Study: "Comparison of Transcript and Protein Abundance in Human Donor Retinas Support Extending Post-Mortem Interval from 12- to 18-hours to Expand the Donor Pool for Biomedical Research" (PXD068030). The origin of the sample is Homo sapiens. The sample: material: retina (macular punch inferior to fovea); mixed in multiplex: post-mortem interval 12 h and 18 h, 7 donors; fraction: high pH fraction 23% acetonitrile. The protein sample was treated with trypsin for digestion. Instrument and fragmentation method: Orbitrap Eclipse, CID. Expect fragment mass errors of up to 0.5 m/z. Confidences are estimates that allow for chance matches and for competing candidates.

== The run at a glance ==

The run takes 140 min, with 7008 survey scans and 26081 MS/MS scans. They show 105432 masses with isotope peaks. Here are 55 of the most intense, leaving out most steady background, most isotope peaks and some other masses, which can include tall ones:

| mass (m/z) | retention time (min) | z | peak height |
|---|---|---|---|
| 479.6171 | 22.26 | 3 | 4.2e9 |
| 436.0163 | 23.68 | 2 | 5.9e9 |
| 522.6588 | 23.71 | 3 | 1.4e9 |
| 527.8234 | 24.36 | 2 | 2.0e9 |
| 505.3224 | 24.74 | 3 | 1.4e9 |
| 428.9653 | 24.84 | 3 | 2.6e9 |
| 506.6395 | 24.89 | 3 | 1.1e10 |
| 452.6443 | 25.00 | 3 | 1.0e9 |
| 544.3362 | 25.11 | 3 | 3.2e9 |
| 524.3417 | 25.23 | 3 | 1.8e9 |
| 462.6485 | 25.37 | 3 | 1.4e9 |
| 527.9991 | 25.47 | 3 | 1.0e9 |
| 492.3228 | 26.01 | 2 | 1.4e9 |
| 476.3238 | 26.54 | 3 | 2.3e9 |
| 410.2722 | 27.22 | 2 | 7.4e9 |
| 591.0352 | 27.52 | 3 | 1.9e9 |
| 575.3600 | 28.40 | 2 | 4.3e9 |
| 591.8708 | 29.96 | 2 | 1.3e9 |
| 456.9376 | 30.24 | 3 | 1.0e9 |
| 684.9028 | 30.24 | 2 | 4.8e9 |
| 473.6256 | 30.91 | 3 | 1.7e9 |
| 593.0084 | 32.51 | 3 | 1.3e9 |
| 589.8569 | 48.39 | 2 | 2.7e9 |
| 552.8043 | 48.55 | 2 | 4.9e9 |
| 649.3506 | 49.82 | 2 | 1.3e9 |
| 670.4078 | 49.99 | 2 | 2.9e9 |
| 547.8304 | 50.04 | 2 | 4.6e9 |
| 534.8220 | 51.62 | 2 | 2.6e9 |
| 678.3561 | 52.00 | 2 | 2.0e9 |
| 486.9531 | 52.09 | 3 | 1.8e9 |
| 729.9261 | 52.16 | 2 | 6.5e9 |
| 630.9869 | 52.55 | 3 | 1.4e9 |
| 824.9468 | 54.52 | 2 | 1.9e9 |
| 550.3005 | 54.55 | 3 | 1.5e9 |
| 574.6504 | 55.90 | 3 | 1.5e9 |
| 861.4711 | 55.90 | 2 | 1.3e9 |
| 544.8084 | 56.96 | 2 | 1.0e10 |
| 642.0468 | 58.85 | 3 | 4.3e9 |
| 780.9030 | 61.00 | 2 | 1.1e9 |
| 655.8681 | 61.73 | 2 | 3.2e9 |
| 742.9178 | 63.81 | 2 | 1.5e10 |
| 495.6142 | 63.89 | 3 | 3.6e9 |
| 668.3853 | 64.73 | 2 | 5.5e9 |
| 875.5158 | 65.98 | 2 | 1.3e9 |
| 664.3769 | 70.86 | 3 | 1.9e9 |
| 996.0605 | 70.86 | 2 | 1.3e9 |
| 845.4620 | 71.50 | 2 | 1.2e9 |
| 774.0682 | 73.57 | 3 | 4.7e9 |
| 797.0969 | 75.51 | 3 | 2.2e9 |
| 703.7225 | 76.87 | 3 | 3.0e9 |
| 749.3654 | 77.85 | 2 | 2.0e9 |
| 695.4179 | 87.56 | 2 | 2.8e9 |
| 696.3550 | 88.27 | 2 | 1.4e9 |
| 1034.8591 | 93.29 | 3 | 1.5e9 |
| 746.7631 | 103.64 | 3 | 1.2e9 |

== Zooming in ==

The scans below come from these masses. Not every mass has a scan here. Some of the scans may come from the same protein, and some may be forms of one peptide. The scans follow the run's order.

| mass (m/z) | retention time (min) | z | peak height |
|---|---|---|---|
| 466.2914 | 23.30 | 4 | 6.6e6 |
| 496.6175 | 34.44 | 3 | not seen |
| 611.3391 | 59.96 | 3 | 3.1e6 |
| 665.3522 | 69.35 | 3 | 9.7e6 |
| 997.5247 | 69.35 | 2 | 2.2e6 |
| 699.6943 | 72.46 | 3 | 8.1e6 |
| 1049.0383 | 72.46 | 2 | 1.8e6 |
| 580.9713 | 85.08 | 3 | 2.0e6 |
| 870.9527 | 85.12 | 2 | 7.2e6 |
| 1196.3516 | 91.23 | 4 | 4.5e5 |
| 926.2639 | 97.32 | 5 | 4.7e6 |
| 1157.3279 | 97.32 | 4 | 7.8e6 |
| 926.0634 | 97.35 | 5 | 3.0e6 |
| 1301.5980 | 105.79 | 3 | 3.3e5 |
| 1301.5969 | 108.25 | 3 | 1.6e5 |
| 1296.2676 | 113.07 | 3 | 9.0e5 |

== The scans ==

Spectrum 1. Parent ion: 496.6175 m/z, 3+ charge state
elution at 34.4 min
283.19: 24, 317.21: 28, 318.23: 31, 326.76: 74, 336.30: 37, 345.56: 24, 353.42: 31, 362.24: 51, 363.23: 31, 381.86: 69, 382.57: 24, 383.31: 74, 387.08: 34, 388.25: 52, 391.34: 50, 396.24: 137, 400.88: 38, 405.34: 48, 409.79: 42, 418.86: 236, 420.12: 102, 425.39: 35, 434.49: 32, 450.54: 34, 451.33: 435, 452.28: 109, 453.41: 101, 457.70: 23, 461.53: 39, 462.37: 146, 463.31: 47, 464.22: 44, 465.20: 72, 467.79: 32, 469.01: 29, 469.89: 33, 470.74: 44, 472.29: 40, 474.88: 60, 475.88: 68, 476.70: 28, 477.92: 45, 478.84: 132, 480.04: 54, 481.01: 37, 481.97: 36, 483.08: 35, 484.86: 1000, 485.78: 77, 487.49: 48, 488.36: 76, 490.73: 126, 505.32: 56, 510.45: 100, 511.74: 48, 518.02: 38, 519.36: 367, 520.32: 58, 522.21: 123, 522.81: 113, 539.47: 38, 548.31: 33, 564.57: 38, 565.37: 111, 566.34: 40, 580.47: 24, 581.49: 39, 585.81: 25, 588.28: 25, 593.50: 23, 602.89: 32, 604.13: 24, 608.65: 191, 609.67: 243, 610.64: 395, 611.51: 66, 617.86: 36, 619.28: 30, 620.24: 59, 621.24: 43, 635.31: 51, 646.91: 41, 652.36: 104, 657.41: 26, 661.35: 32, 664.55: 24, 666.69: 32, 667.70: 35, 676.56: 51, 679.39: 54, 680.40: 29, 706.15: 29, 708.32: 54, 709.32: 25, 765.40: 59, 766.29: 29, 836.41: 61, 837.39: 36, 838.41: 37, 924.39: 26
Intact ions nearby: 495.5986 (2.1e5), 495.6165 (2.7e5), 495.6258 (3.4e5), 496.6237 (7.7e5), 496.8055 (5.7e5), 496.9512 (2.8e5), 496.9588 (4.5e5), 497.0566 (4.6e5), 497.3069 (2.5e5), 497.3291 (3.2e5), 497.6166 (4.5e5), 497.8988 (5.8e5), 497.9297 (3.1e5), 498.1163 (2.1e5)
Candidate peptides:
  [TMTpro]-M[Oxidation]AELASNK[TMTpro]	0.99
Peaks accounted for: 451.33 y1 +K[TMTpro] | 565.37 y2 +N | 765.40 b4 | 836.41 b5 +A | 462.37 b6++ +S | 418.86 b5++ or y5++ | 510.45 b7-H2O++ or y7-NH3++ | 652.36 y3 or b3 | 490.73 precursor-H2O+++ | 566.34 y2 isotope | 766.29 b4 isotope | 837.39 b5 isotope

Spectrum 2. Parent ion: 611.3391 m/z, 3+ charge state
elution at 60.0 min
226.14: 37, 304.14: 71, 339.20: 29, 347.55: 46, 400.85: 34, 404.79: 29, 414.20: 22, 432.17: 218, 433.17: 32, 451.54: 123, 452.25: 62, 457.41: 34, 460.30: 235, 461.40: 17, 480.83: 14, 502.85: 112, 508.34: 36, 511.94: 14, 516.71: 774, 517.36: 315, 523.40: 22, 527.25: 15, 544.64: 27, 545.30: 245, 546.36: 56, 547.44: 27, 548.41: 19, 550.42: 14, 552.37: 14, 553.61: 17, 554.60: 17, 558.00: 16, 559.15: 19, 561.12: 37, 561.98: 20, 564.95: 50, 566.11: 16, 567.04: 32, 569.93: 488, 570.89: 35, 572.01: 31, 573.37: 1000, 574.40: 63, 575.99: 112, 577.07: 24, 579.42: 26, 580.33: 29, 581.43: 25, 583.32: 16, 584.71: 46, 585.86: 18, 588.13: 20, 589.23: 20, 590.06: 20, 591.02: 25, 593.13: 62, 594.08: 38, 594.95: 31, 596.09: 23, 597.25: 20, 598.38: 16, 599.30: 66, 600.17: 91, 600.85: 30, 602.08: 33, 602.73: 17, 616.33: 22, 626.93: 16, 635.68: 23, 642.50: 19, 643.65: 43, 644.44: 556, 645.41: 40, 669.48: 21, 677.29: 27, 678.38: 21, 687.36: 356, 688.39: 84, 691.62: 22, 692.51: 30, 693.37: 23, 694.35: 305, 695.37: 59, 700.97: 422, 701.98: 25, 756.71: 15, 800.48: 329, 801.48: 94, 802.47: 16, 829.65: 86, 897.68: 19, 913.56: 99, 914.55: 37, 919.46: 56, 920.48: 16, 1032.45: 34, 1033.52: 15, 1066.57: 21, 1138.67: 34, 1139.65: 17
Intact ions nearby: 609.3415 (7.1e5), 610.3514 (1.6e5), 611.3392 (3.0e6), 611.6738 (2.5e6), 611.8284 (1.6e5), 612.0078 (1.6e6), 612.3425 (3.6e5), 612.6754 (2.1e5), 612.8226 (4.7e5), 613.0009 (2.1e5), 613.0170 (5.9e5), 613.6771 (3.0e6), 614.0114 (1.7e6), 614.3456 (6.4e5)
Candidate peptides:
  [TMTpro]-M[Oxidation]QNPQILAALQER	0.99
Peaks accounted for: 304.14 y2 +ER | 432.17 y3 +Q | 545.30 y4 +L | 616.33 y5 +A | 687.36 y6 +A | 800.48 y7 +L | 400.85 y7++ | 913.56 y8 +I | 457.41 y8++ | 1138.67 y10 +PQ | 569.93 y10++ | 452.25 b1 +[TMTpro]-M[Oxidation] | 580.33 b2 +Q | 694.35 b3 +N | 919.46 b5 +PQ | 460.30 b5++ | 1032.45 b6 +I | 516.71 b6++ | 573.37 b7++ +L | 644.44 b9++ +AA | 700.97 b10++ +L | 829.65 b12++ +QE | 414.20 y3-H2O | 599.30 y5-NH3 | 677.29 b3-NH3 | 600.17 b8-H2O++ | 433.17 y3 isotope | 546.36 y4 isotope | 688.39 y6 isotope | 695.37 b3 isotope | 801.48 y7 isotope | 914.55 y8 isotope | 920.48 b5 isotope | 1033.52 b6 isotope | 1139.65 y10 isotope

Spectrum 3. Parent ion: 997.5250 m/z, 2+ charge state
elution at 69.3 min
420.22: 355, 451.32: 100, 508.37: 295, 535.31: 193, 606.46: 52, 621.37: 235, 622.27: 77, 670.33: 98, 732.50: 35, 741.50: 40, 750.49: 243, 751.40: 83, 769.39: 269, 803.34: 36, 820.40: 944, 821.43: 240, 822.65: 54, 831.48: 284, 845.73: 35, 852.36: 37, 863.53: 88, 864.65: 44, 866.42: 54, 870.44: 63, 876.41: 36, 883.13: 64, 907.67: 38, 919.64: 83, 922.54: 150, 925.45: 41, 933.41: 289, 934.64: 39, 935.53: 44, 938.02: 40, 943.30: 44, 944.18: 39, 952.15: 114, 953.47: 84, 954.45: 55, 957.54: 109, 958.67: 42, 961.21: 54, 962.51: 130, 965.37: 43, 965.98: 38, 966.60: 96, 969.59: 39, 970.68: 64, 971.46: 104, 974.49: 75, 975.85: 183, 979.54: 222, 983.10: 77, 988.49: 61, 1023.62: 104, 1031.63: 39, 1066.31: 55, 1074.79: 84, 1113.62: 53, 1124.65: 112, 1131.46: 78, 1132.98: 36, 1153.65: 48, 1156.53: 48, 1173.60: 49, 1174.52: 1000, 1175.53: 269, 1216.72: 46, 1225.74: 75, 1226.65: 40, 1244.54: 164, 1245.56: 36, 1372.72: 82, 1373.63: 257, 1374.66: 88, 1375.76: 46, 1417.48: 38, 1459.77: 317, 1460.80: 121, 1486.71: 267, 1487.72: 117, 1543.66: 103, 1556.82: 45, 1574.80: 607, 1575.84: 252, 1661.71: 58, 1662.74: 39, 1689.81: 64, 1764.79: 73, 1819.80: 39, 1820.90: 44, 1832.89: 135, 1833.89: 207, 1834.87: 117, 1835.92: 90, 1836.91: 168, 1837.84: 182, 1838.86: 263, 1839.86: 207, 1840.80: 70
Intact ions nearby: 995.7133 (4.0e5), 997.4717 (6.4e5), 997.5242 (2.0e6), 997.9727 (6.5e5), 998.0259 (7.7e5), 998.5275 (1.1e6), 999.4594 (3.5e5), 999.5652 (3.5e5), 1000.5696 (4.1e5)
Candidate peptides:
  [TMTpro]-N[Deamidated]DSFTTC[Carbamidomethyl]IELGK[TMTpro]	0.99
Peaks accounted for: 451.32 y1 +K[TMTpro] | 508.37 y2 +G | 621.37 y3 +L | 750.49 y4 +E | 863.53 y5 +I | 1023.62 y6 +C[Carbamidomethyl] | 1124.65 y7 +T | 1225.74 y8 +T | 1372.72 y9 +F | 1459.77 y10 +S | 1574.80 y11 +D | 420.22 b1 +[TMTpro]-N[Deamidated] | 535.31 b2 +D | 622.27 b3 +S | 769.39 b4 +F | 870.44 b5 +T | 971.46 b6 +T | 1131.46 b7 +C[Carbamidomethyl] | 1244.54 b8 +I | 1373.63 b9 +E | 1486.71 b10 +L | 1543.66 b11 +G | 732.50 y4-H2O | 1556.82 y11-H2O | 852.36 b5-H2O | 953.47 b6-H2O | 1113.62 b7-H2O | 741.50 a4 | 988.49 precursor-H2O++ | 864.65 y5 isotope | 1245.56 b8 isotope | 1374.66 b9 isotope | 1460.80 y10 isotope | 1487.72 b10 isotope | 1575.84 y11 isotope

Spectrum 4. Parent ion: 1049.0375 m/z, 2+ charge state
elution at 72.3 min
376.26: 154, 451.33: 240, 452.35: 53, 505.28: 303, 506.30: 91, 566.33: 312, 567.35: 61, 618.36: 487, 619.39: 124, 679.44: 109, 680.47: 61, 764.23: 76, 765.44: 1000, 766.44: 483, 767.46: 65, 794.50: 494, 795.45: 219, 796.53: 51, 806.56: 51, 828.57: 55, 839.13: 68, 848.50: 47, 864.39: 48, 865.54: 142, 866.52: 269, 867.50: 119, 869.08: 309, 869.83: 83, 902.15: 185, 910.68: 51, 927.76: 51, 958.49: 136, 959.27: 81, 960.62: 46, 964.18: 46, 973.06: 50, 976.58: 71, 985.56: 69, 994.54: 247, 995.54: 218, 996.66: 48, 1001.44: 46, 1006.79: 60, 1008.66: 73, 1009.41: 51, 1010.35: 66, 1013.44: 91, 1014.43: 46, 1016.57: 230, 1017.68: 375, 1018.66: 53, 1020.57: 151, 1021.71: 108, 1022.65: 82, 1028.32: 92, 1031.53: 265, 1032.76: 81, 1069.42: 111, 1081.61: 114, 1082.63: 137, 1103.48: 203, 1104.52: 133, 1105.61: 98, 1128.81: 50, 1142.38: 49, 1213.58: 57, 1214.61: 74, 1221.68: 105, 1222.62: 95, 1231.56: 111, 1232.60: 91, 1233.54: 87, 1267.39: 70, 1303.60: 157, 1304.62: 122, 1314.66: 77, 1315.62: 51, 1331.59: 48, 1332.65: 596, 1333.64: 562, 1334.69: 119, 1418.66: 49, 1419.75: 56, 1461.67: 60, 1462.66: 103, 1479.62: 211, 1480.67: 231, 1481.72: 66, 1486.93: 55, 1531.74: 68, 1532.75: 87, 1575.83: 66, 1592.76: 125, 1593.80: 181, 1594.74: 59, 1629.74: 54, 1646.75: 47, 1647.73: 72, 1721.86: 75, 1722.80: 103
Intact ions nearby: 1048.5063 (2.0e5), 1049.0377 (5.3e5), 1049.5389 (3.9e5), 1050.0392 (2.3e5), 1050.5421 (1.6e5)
Candidate peptides:
  [TMTpro]-AELFTQSC[Trioxidation]ADLDK[TMTpro]	0.90
Peaks accounted for: 451.33 y1 +K[TMTpro] | 566.33 y2 +D | 679.44 y3 +L | 794.50 y4 +D | 865.54 y5 +A | 1016.57 y6 +C[Trioxidation] | 1103.48 y7 +S | 1231.56 y8 +Q | 1332.65 y9 +T | 1479.62 y10 +F | 1592.76 y11 +L | 1721.86 y12 +E | 376.26 b1 +[TMTpro]-A | 505.28 b2 +E | 618.36 b3 +L | 765.44 b4 +F | 866.52 b5 +T | 994.54 b6 +Q | 1081.61 b7 +S | 1232.60 b8 +C[Trioxidation] | 1303.60 b9 +A | 1418.66 b10 +D | 1531.74 b11 +L | 1646.75 b12 +D | 1213.58 y8-H2O | 1314.66 y9-H2O | 1461.67 y10-H2O | 1462.66 y10-NH3 | 1575.83 y11-NH3 | 976.58 b6-H2O | 1629.74 b12-NH3 | 452.35 y1 isotope | 506.30 b2 isotope | 567.35 y2 isotope | 619.39 b3 isotope | 680.47 y3 isotope | 766.44 b4 isotope | 795.45 y4 isotope | 867.50 b5 isotope | 1104.52 y7 isotope | 1233.54 b8 isotope | 1304.62 b9 isotope | 1333.64 y9 isotope | 1480.67 y10 isotope

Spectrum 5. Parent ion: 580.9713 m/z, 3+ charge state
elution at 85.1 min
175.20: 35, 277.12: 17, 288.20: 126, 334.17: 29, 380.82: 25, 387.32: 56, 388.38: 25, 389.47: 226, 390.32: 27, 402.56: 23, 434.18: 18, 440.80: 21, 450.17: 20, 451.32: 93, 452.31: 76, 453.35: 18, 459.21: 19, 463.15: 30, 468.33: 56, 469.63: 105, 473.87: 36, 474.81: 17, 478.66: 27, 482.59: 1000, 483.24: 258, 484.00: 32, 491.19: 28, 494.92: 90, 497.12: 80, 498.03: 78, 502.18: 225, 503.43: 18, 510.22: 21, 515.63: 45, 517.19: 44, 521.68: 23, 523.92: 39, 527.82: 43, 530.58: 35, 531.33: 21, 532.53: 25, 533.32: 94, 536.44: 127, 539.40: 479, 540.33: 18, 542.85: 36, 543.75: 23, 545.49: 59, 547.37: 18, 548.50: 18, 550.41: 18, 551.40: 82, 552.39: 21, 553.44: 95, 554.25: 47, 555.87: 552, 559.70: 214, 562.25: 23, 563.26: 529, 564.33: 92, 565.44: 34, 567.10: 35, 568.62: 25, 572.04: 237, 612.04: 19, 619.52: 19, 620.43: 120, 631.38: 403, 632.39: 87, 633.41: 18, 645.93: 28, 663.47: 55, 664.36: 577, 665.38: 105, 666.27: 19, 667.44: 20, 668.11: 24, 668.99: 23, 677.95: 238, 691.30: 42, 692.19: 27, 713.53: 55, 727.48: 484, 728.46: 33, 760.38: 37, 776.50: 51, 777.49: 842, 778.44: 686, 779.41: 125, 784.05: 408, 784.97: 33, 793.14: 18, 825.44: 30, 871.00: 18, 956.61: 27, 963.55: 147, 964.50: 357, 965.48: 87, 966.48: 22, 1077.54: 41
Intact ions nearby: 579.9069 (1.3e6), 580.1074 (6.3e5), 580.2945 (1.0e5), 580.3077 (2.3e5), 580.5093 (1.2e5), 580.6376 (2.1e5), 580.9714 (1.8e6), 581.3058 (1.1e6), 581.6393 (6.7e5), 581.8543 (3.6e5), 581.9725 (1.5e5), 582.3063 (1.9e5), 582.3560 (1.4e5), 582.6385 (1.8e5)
Candidate peptides:
  [TMTpro]-DLMLWM[Oxidation]EDVIR	0.99
Peaks accounted for: 175.20 y1 +R | 288.20 y2 +I | 387.32 y3 +V | 502.18 y4 +D | 631.38 y5 +E | 964.50 y7 +WM[Oxidation] | 1077.54 y8 +L | 539.40 y8++ | 533.32 b2 +[TMTpro]-DL | 664.36 b3 +M | 777.49 b4 +L | 963.55 b5 +W | 555.87 b6++ +M[Oxidation] | 620.43 b7++ +E | 677.95 b8++ +D | 727.48 b9++ +V | 784.05 b10++ +I | 389.47 b4++ or y6++ | 482.59 b5++ or y7++ | 632.39 y5 isotope | 665.38 b3 isotope | 965.48 y7 isotope

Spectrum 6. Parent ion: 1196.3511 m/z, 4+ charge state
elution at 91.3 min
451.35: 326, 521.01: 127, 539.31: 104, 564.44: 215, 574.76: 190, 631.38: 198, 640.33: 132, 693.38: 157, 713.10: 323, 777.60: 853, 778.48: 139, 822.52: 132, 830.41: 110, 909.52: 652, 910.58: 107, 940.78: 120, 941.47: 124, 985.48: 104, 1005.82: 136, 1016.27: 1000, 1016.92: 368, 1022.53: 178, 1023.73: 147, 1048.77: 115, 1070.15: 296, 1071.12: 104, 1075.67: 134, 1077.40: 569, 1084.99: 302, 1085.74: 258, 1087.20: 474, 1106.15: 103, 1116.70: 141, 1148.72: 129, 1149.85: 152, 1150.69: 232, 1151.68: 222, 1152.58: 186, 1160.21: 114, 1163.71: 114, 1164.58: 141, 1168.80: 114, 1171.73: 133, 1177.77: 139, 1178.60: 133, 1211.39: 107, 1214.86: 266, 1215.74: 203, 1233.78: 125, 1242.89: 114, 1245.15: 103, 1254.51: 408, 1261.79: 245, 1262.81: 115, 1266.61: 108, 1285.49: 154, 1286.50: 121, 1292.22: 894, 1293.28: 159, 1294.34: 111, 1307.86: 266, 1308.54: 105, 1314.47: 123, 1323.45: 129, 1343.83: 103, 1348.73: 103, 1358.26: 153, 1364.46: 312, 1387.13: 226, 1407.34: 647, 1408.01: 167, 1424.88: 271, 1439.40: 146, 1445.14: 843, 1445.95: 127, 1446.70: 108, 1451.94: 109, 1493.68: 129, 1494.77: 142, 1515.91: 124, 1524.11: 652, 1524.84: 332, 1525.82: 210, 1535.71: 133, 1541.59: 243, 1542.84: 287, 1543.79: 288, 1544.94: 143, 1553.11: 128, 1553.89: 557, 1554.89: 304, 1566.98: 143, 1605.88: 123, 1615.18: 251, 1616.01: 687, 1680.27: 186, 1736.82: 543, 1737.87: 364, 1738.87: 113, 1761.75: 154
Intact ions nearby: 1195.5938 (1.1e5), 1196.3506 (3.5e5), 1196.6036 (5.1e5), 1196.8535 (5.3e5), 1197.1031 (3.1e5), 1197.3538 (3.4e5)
Candidate peptides:
  [TMTpro]-RFEIINAIYEPTEEEC[Carbamidomethyl]EWK[TMTpro]PDEEDEISEELK[TMTpro]	0.99
Peaks accounted for: 451.35 y1 +K[TMTpro] | 564.44 y2 +L | 693.38 y3 +E | 822.52 y4 +E | 909.52 y5 +S | 1022.53 y6 +I | 1151.68 y7 +E | 1266.61 y8 +D | 1524.84 y10 +EE | 1736.82 y12 +PD | 1242.89 y15++ +EWK[TMTpro] | 1387.13 y17++ +EC[Carbamidomethyl] | 1451.94 y18++ +E | 1566.98 y20++ +TE | 1077.40 y21+++ +P | 1680.27 y22++ +E | 539.31 b6++ | 1148.72 b7 +A | 1261.79 b8 +I | 631.38 b8++ | 1424.88 b9 +Y | 713.10 b9++ | 1553.89 b10 +E | 777.60 b10++ | 1070.15 b15++ | 1214.86 b17++ +C[Carbamidomethyl]E | 1307.86 b18++ +W | 1524.11 b19++ +K[TMTpro] | 1016.27 b19+++ | 1087.20 b21+++ +PD | 1254.51 b25+++ | 1292.22 b26+++ +I | 1407.34 b29+++ +SEE | 1233.78 a8 or y15-H2O++ | 910.58 y5 isotope | 1152.58 y7 isotope | 1262.81 b8 isotope | 1525.82 y10 isotope | 1554.89 b10 isotope | 1737.87 y12 isotope

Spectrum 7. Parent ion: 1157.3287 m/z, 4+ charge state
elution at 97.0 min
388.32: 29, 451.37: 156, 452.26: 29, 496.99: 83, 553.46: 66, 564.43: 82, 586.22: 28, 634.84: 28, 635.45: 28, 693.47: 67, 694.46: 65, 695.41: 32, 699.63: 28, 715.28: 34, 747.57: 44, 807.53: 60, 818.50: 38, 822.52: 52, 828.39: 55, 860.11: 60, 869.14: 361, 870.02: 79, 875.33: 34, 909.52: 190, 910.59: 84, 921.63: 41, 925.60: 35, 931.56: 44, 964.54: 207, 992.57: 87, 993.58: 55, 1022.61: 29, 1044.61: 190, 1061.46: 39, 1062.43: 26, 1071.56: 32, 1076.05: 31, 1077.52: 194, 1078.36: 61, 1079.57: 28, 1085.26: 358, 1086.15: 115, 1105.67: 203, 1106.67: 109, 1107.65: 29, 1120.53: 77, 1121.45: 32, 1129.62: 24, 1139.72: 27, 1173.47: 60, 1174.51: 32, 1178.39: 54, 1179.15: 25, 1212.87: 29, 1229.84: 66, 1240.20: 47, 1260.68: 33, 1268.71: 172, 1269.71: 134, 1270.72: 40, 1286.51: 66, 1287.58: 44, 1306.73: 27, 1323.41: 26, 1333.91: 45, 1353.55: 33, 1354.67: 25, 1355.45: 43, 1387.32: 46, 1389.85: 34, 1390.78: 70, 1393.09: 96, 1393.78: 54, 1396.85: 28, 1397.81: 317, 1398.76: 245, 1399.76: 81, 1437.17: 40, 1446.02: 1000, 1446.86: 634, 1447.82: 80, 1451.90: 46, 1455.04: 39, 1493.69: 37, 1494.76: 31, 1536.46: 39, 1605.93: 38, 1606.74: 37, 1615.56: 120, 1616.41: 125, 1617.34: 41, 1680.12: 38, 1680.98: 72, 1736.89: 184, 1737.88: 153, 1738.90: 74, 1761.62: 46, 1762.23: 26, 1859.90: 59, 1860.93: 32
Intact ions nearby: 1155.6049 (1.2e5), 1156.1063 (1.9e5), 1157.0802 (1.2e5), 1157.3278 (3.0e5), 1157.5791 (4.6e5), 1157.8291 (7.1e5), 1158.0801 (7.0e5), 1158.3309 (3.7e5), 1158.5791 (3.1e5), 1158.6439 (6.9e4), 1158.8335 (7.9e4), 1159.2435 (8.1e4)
Relative to scan 6, the neutral mass is about 156.09 Da lighter. Shared peaks include scan 6's y3, y4, y5, y6, y12, y17++, y18++ and y21+++. Shifted by that mass, divided by the ion's charge: that scan's b7 to 992.57 (b6 here), b8 to 1105.67 (b7 here), b9 to 1268.71 (b8 here), b10 to 1397.81 (b9 here), b19++ to 1446.02 (b18++ here).
Candidate peptides:
  [TMTpro]-FEIINAIYEPTEEEC[Carbamidomethyl]EWK[TMTpro]PDEEDEISEELK[TMTpro]	0.99
Peaks accounted for: 451.37 y1 +K[TMTpro] | 564.43 y2 +L | 693.47 y3 +E | 822.52 y4 +E | 909.52 y5 +S | 1022.61 y6 +I | 1736.89 y12 | 869.14 y12++ | 1085.26 y13++ +K[TMTpro] | 1387.32 y17++ | 1451.90 y18++ +E | 1615.56 y21++ +PTE | 1077.52 y21+++ | 807.53 b4 | 921.63 b5 +N | 992.57 b6 +A | 496.99 b6++ | 1105.67 b7 +I | 1268.71 b8 +Y | 1397.81 b9 +E | 1446.02 b18++ | 1680.98 b22++ | 964.54 a6 | 910.59 y5 isotope | 993.58 b6 isotope | 1106.67 b7 isotope | 1269.71 b8 isotope | 1398.76 b9 isotope | 1737.88 y12 isotope

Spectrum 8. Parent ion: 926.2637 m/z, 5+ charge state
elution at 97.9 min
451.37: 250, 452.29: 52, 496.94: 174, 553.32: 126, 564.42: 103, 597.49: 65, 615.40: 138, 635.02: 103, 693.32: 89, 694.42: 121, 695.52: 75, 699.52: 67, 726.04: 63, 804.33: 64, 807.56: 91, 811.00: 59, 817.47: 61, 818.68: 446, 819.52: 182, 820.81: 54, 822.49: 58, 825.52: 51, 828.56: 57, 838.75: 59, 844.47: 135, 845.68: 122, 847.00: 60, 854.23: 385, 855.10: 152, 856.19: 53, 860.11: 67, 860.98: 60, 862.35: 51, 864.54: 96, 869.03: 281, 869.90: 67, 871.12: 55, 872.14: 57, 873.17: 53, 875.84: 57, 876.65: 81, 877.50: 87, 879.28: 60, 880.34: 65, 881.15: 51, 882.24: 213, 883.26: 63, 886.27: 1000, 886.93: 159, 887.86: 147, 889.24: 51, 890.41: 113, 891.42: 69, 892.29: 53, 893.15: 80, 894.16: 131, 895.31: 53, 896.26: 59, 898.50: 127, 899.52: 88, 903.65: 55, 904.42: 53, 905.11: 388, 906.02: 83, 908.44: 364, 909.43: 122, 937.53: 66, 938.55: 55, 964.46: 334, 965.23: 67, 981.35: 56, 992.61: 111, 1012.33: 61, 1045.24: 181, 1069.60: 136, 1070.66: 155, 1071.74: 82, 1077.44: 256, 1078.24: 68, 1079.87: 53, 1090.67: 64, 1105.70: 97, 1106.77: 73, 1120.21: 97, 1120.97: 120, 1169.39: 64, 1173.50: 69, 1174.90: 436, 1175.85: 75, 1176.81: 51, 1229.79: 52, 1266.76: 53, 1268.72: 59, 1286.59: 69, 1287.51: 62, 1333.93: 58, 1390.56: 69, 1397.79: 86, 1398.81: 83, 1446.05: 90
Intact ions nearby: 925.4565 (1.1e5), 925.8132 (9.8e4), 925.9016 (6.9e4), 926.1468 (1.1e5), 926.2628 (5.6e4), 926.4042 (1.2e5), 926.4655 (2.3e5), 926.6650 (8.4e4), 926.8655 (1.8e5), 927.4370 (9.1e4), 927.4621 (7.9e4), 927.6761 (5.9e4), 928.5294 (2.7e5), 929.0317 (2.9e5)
Candidate peptides:
  [TMTpro]-FEIINAIYEPTEEEC[Carbamidomethyl]EWK[TMTpro]PDEEDEISEELK[TMTpro] at M+1	0.99
Peaks accounted for: 451.37 y1 +K[TMTpro] | 564.42 y2 +L | 693.32 y3 +E | 822.49 y4 +E | 1266.76 y8 | 869.03 y12++ | 882.24 y16+++ | 1077.44 y21+++ | 1174.90 y23+++ +YE | 694.42 b3 +[TMTpro]-FEI | 807.56 b4 +I | 992.61 b6 +NA | 1105.70 b7 +I | 1268.72 b8 +Y | 1397.79 b9 +E | 1446.05 b18++ | 553.32 a2 or b7++ | 1106.77 b7 isotope | 1398.81 b9 isotope

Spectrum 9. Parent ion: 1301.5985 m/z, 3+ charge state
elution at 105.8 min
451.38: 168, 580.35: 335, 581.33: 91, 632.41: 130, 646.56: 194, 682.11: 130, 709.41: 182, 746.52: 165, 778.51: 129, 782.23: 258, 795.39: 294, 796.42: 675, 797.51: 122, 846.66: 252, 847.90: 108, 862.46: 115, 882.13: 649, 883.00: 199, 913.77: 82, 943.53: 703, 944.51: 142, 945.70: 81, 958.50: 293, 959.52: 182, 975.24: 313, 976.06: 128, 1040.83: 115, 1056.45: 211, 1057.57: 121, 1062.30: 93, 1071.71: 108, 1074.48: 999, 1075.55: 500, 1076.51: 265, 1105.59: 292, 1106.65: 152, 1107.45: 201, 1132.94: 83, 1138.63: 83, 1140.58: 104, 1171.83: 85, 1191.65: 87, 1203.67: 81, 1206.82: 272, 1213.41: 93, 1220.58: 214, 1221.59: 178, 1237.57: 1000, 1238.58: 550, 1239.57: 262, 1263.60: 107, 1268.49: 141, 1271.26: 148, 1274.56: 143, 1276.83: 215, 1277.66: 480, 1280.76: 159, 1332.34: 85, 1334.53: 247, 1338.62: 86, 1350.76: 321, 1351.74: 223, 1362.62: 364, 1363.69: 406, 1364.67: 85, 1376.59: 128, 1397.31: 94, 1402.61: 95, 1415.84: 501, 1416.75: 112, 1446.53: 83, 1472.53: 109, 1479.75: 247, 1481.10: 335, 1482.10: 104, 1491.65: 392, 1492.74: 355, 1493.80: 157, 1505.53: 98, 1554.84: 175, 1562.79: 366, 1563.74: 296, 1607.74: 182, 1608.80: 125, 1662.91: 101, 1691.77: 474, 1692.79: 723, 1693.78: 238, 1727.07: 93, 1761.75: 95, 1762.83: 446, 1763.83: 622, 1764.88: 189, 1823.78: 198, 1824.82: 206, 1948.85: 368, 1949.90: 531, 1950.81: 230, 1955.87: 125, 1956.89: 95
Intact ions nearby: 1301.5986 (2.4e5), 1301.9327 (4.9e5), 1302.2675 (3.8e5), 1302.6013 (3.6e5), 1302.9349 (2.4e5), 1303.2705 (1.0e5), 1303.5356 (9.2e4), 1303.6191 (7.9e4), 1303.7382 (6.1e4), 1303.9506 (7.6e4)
Candidate peptides:
  [TMTpro]-AQQYYFDAAEAEAWMSEQELYMM[Oxidation]SEEK[TMTpro]	0.95
Peaks accounted for: 451.38 y1 +K[TMTpro] | 580.35 y2 +E | 709.41 y3 +E | 796.42 y4 +S | 943.53 y5 +M[Oxidation] | 1074.48 y6 +M | 1237.57 y7 +Y | 1350.76 y8 +L | 1479.75 y9 +E | 1607.74 y10 +Q | 1823.78 y12 +SE | 1206.82 y17++ | 1271.26 y18++ +E | 1554.84 y23++ | 632.41 b3 +[TMTpro]-AQQ | 795.39 b4 +Y | 958.50 b5 +Y | 1105.59 b6 +F | 1220.58 b7 +D | 1362.62 b9 +AA | 1491.65 b10 +E | 1562.79 b11 +A | 1691.77 b12 +E | 1762.83 b13 +A | 882.13 b13++ | 1948.85 b14 +W | 975.24 b14++ | 1481.10 b22++ | 1727.07 b26++ | 1056.45 y6-H2O | 1274.56 b8-NH3 | 1263.60 a8 | 581.33 y2 isotope | 797.51 y4 isotope | 944.51 y5 isotope | 959.52 b5 isotope | 1057.57 y6-H2O isotope | 1075.55 y6 isotope | 1221.59 b7 isotope | 1238.58 y7 isotope | 1351.74 y8 isotope | 1492.74 b10 isotope | 1563.74 b11 isotope | 1608.80 y10 isotope | 1824.82 y12 isotope | 1949.90 b14 isotope

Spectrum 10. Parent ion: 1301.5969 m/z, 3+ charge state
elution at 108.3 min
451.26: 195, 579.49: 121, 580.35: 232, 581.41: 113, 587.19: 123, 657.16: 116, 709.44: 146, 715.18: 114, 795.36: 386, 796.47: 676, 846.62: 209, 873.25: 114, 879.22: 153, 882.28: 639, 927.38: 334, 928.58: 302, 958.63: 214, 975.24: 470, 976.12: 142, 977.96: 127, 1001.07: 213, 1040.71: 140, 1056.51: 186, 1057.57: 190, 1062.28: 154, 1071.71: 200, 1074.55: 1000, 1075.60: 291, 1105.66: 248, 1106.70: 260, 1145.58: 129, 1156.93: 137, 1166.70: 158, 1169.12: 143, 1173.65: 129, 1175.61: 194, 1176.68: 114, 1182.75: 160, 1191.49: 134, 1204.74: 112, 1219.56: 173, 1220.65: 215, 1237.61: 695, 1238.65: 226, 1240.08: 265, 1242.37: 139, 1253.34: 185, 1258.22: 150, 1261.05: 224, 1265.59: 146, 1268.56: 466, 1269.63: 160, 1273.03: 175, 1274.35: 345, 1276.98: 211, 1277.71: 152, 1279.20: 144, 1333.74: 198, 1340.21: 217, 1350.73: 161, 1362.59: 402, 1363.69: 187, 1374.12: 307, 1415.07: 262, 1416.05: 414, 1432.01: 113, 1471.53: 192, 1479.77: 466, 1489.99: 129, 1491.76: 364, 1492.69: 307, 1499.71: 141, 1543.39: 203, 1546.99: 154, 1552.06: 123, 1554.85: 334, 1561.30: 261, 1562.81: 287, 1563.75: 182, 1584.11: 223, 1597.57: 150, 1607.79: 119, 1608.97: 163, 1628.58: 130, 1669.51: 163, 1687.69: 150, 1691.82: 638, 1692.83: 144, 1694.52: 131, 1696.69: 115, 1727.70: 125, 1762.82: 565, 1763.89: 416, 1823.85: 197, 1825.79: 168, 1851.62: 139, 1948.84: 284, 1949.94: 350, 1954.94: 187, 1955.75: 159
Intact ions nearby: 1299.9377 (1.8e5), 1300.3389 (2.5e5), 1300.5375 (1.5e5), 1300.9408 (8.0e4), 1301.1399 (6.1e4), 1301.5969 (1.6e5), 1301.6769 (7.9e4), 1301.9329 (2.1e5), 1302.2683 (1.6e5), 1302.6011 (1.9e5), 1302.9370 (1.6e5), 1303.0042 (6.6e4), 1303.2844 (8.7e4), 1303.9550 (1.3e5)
The same precursor as scan 9, but 2 min later. A modification may sit on another residue here, which would move the fragments between the two sites. Recurring here: that scan's y4, y6, y7, y8, y9, y10, y12 and y23++.
Candidate peptides:
  [TMTpro]-AQQYYFDAAEAEAWMSEQELYM[Oxidation]MSEEK[TMTpro]	0.85
  [TMTpro]-AQQYYFDAAEAEAWMSEQELYMM[Oxidation]SEEK[TMTpro]	0.10
The peaks do not settle the modification site.
Peaks accounted for, assuming the first: 451.26 y1 +K[TMTpro] | 580.35 y2 +E | 709.44 y3 +E | 796.47 y4 +S | 927.38 y5 +M | 1074.55 y6 +M[Oxidation] | 1237.61 y7 +Y | 1350.73 y8 +L | 1479.77 y9 +E | 1607.79 y10 +Q | 1823.85 y12 +SE | 1954.94 y13 +M | 977.96 y13++ | 1106.70 y15++ +AW | 1554.85 y23++ | 795.36 b4 | 958.63 b5 +Y | 1105.66 b6 +F | 1220.65 b7 +D | 1362.59 b9 +AA | 1491.76 b10 +E | 1562.81 b11 +A | 1691.82 b12 +E | 1762.82 b13 +A | 882.28 b13++ | 1948.84 b14 +W | 975.24 b14++ | 1040.71 b15++ +M | 1415.07 b21++ | 1056.51 y6-H2O | 1219.56 y7-H2O | 581.41 y2 isotope | 1075.60 y6 isotope | 1238.65 y7 isotope | 1363.69 b9 isotope | 1492.69 b10 isotope | 1563.75 b11 isotope | 1692.83 b12 isotope | 1763.89 b13 isotope | 1949.94 b14 isotope | 1955.75 y13 isotope

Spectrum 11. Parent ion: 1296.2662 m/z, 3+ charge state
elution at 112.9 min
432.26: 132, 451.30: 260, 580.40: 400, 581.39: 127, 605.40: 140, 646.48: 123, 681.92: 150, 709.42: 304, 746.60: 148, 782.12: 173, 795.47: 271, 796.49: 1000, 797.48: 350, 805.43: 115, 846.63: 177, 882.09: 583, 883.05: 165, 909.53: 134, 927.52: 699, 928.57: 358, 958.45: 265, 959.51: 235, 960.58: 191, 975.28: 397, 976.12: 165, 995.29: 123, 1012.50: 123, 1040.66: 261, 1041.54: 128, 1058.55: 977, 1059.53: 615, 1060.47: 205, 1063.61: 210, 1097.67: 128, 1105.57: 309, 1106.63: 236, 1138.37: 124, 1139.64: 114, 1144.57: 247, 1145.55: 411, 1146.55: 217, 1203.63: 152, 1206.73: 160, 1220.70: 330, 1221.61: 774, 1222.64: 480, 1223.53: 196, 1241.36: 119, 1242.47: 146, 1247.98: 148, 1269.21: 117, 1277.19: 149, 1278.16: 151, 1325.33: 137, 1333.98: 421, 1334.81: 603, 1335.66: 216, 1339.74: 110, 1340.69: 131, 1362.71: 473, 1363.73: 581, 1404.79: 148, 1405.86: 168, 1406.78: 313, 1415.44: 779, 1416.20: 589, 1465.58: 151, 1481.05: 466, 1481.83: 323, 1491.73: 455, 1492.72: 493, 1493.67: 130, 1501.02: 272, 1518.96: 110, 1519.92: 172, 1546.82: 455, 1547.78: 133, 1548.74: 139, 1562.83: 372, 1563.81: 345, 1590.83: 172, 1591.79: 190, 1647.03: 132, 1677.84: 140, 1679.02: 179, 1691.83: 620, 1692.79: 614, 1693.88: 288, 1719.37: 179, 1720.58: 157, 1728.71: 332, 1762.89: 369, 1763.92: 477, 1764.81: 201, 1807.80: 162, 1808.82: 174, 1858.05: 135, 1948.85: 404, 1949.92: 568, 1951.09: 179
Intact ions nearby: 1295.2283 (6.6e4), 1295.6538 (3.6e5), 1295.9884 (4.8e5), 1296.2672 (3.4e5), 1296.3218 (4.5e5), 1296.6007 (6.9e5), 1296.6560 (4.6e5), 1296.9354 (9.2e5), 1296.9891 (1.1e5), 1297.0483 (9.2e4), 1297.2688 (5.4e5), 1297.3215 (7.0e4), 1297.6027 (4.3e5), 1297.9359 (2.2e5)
Compared with scan 10, this peptide measures about 15.99 Da lighter. The peaks in common include that scan's b14++, b15++, b21++, y1, y2, y3, y4 and y5. Shifted by that mass, divided by the ion's charge: that scan's y6 to 1058.55, y7 to 1221.61, y10 to 1591.79, y12 to 1807.80, y23++ to 1546.82.
Candidate peptides:
  [TMTpro]-AQQYYFDAAEAEAWMSEQELYMMSEEK[TMTpro]	0.99
Peaks accounted for: 451.30 y1 +K[TMTpro] | 580.40 y2 +E | 709.42 y3 +E | 796.49 y4 +S | 927.52 y5 +M | 1058.55 y6 +M | 1221.61 y7 +Y | 1591.79 y10 +QEL | 1807.80 y12 +SE | 1465.58 y22++ | 1546.82 y23++ +Y | 795.47 b4 | 958.45 b5 +Y | 1105.57 b6 +F | 1220.70 b7 +D | 1362.71 b9 +AA | 1491.73 b10 +E | 1562.83 b11 +A | 1691.83 b12 +E | 846.63 b12++ | 1762.89 b13 +A | 882.09 b13++ | 1948.85 b14 +W | 975.28 b14++ | 1040.66 b15++ +M | 1277.19 b19++ | 1415.44 b21++ +LY | 1481.05 b22++ +M | 909.53 y5-H2O | 1139.64 b17-H2O++ | 1333.98 b20++ or y20++ | 581.39 y2 isotope | 797.48 y4 isotope | 928.57 y5 isotope | 1059.53 y6 isotope | 1106.63 b6 isotope | 1222.64 y7 isotope | 1492.72 b10 isotope | 1563.81 b11 isotope | 1692.79 b12 isotope | 1763.92 b13 isotope | 1808.82 y12 isotope | 1949.92 b14 isotope

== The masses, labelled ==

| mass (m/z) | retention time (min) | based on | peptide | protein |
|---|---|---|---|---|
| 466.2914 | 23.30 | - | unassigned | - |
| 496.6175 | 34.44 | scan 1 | [TMTpro]-M[Oxidation]AELASNK[TMTpro] | SPTBN1 |
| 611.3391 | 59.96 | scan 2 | [TMTpro]-M[Oxidation]QNPQILAALQER | NAP1L1 |
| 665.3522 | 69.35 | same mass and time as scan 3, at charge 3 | [TMTpro]-N[Deamidated]DSFTTC[Carbamidomethyl]IELGK[TMTpro] | SPTBN1 |
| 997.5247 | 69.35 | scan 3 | [TMTpro]-N[Deamidated]DSFTTC[Carbamidomethyl]IELGK[TMTpro] | SPTBN1 |
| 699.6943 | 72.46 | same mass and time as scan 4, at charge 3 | [TMTpro]-AELFTQSC[Trioxidation]ADLDK[TMTpro] | SPTBN1 |
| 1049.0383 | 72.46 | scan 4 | [TMTpro]-AELFTQSC[Trioxidation]ADLDK[TMTpro] | SPTBN1 |
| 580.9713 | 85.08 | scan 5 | [TMTpro]-DLMLWM[Oxidation]EDVIR | SPTBN1 |
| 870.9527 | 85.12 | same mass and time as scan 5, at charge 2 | [TMTpro]-DLMLWM[Oxidation]EDVIR | SPTBN1 |
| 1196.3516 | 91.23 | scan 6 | [TMTpro]-RFEIINAIYEPTEEEC[Carbamidomethyl]EWK[TMTpro]PDEEDEISEELK[TMTpro] | NAP1L1 |
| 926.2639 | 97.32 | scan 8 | [TMTpro]-FEIINAIYEPTEEEC[Carbamidomethyl]EWK[TMTpro]PDEEDEISEELK[TMTpro] at M+1 | NAP1L1 |
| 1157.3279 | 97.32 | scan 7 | [TMTpro]-FEIINAIYEPTEEEC[Carbamidomethyl]EWK[TMTpro]PDEEDEISEELK[TMTpro] | NAP1L1 |
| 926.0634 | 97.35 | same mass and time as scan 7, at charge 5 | [TMTpro]-FEIINAIYEPTEEEC[Carbamidomethyl]EWK[TMTpro]PDEEDEISEELK[TMTpro] | NAP1L1 |
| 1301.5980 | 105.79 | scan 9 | [TMTpro]-AQQYYFDAAEAEAWMSEQELYMM[Oxidation]SEEK[TMTpro] | SPTBN1 |
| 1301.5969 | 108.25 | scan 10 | [TMTpro]-AQQYYFDAAEAEAWMSEQELYM[Oxidation]MSEEK[TMTpro] (site uncertain) | SPTBN1 |
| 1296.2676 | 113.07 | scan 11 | [TMTpro]-AQQYYFDAAEAEAWMSEQELYMMSEEK[TMTpro] | SPTBN1 |

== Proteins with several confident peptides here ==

- Scans 1, 3, 4, 5, 9, 10 and 11: 5 peptides of Spectrin beta chain, non-erythrocytic 1 (SPTBN1, Q01082). These scans cover residues 1320-1327, 1382-1394, 1594-1620, 1922-1932 and 1964-1975 of its 2364 residues.
- Scans 2, 6, 7 and 8: 3 peptides of Nucleosome assembly protein 1-like 1 (NAP1L1, P55209). These scans cover residues 43-55 and 117-147 of its 391 residues.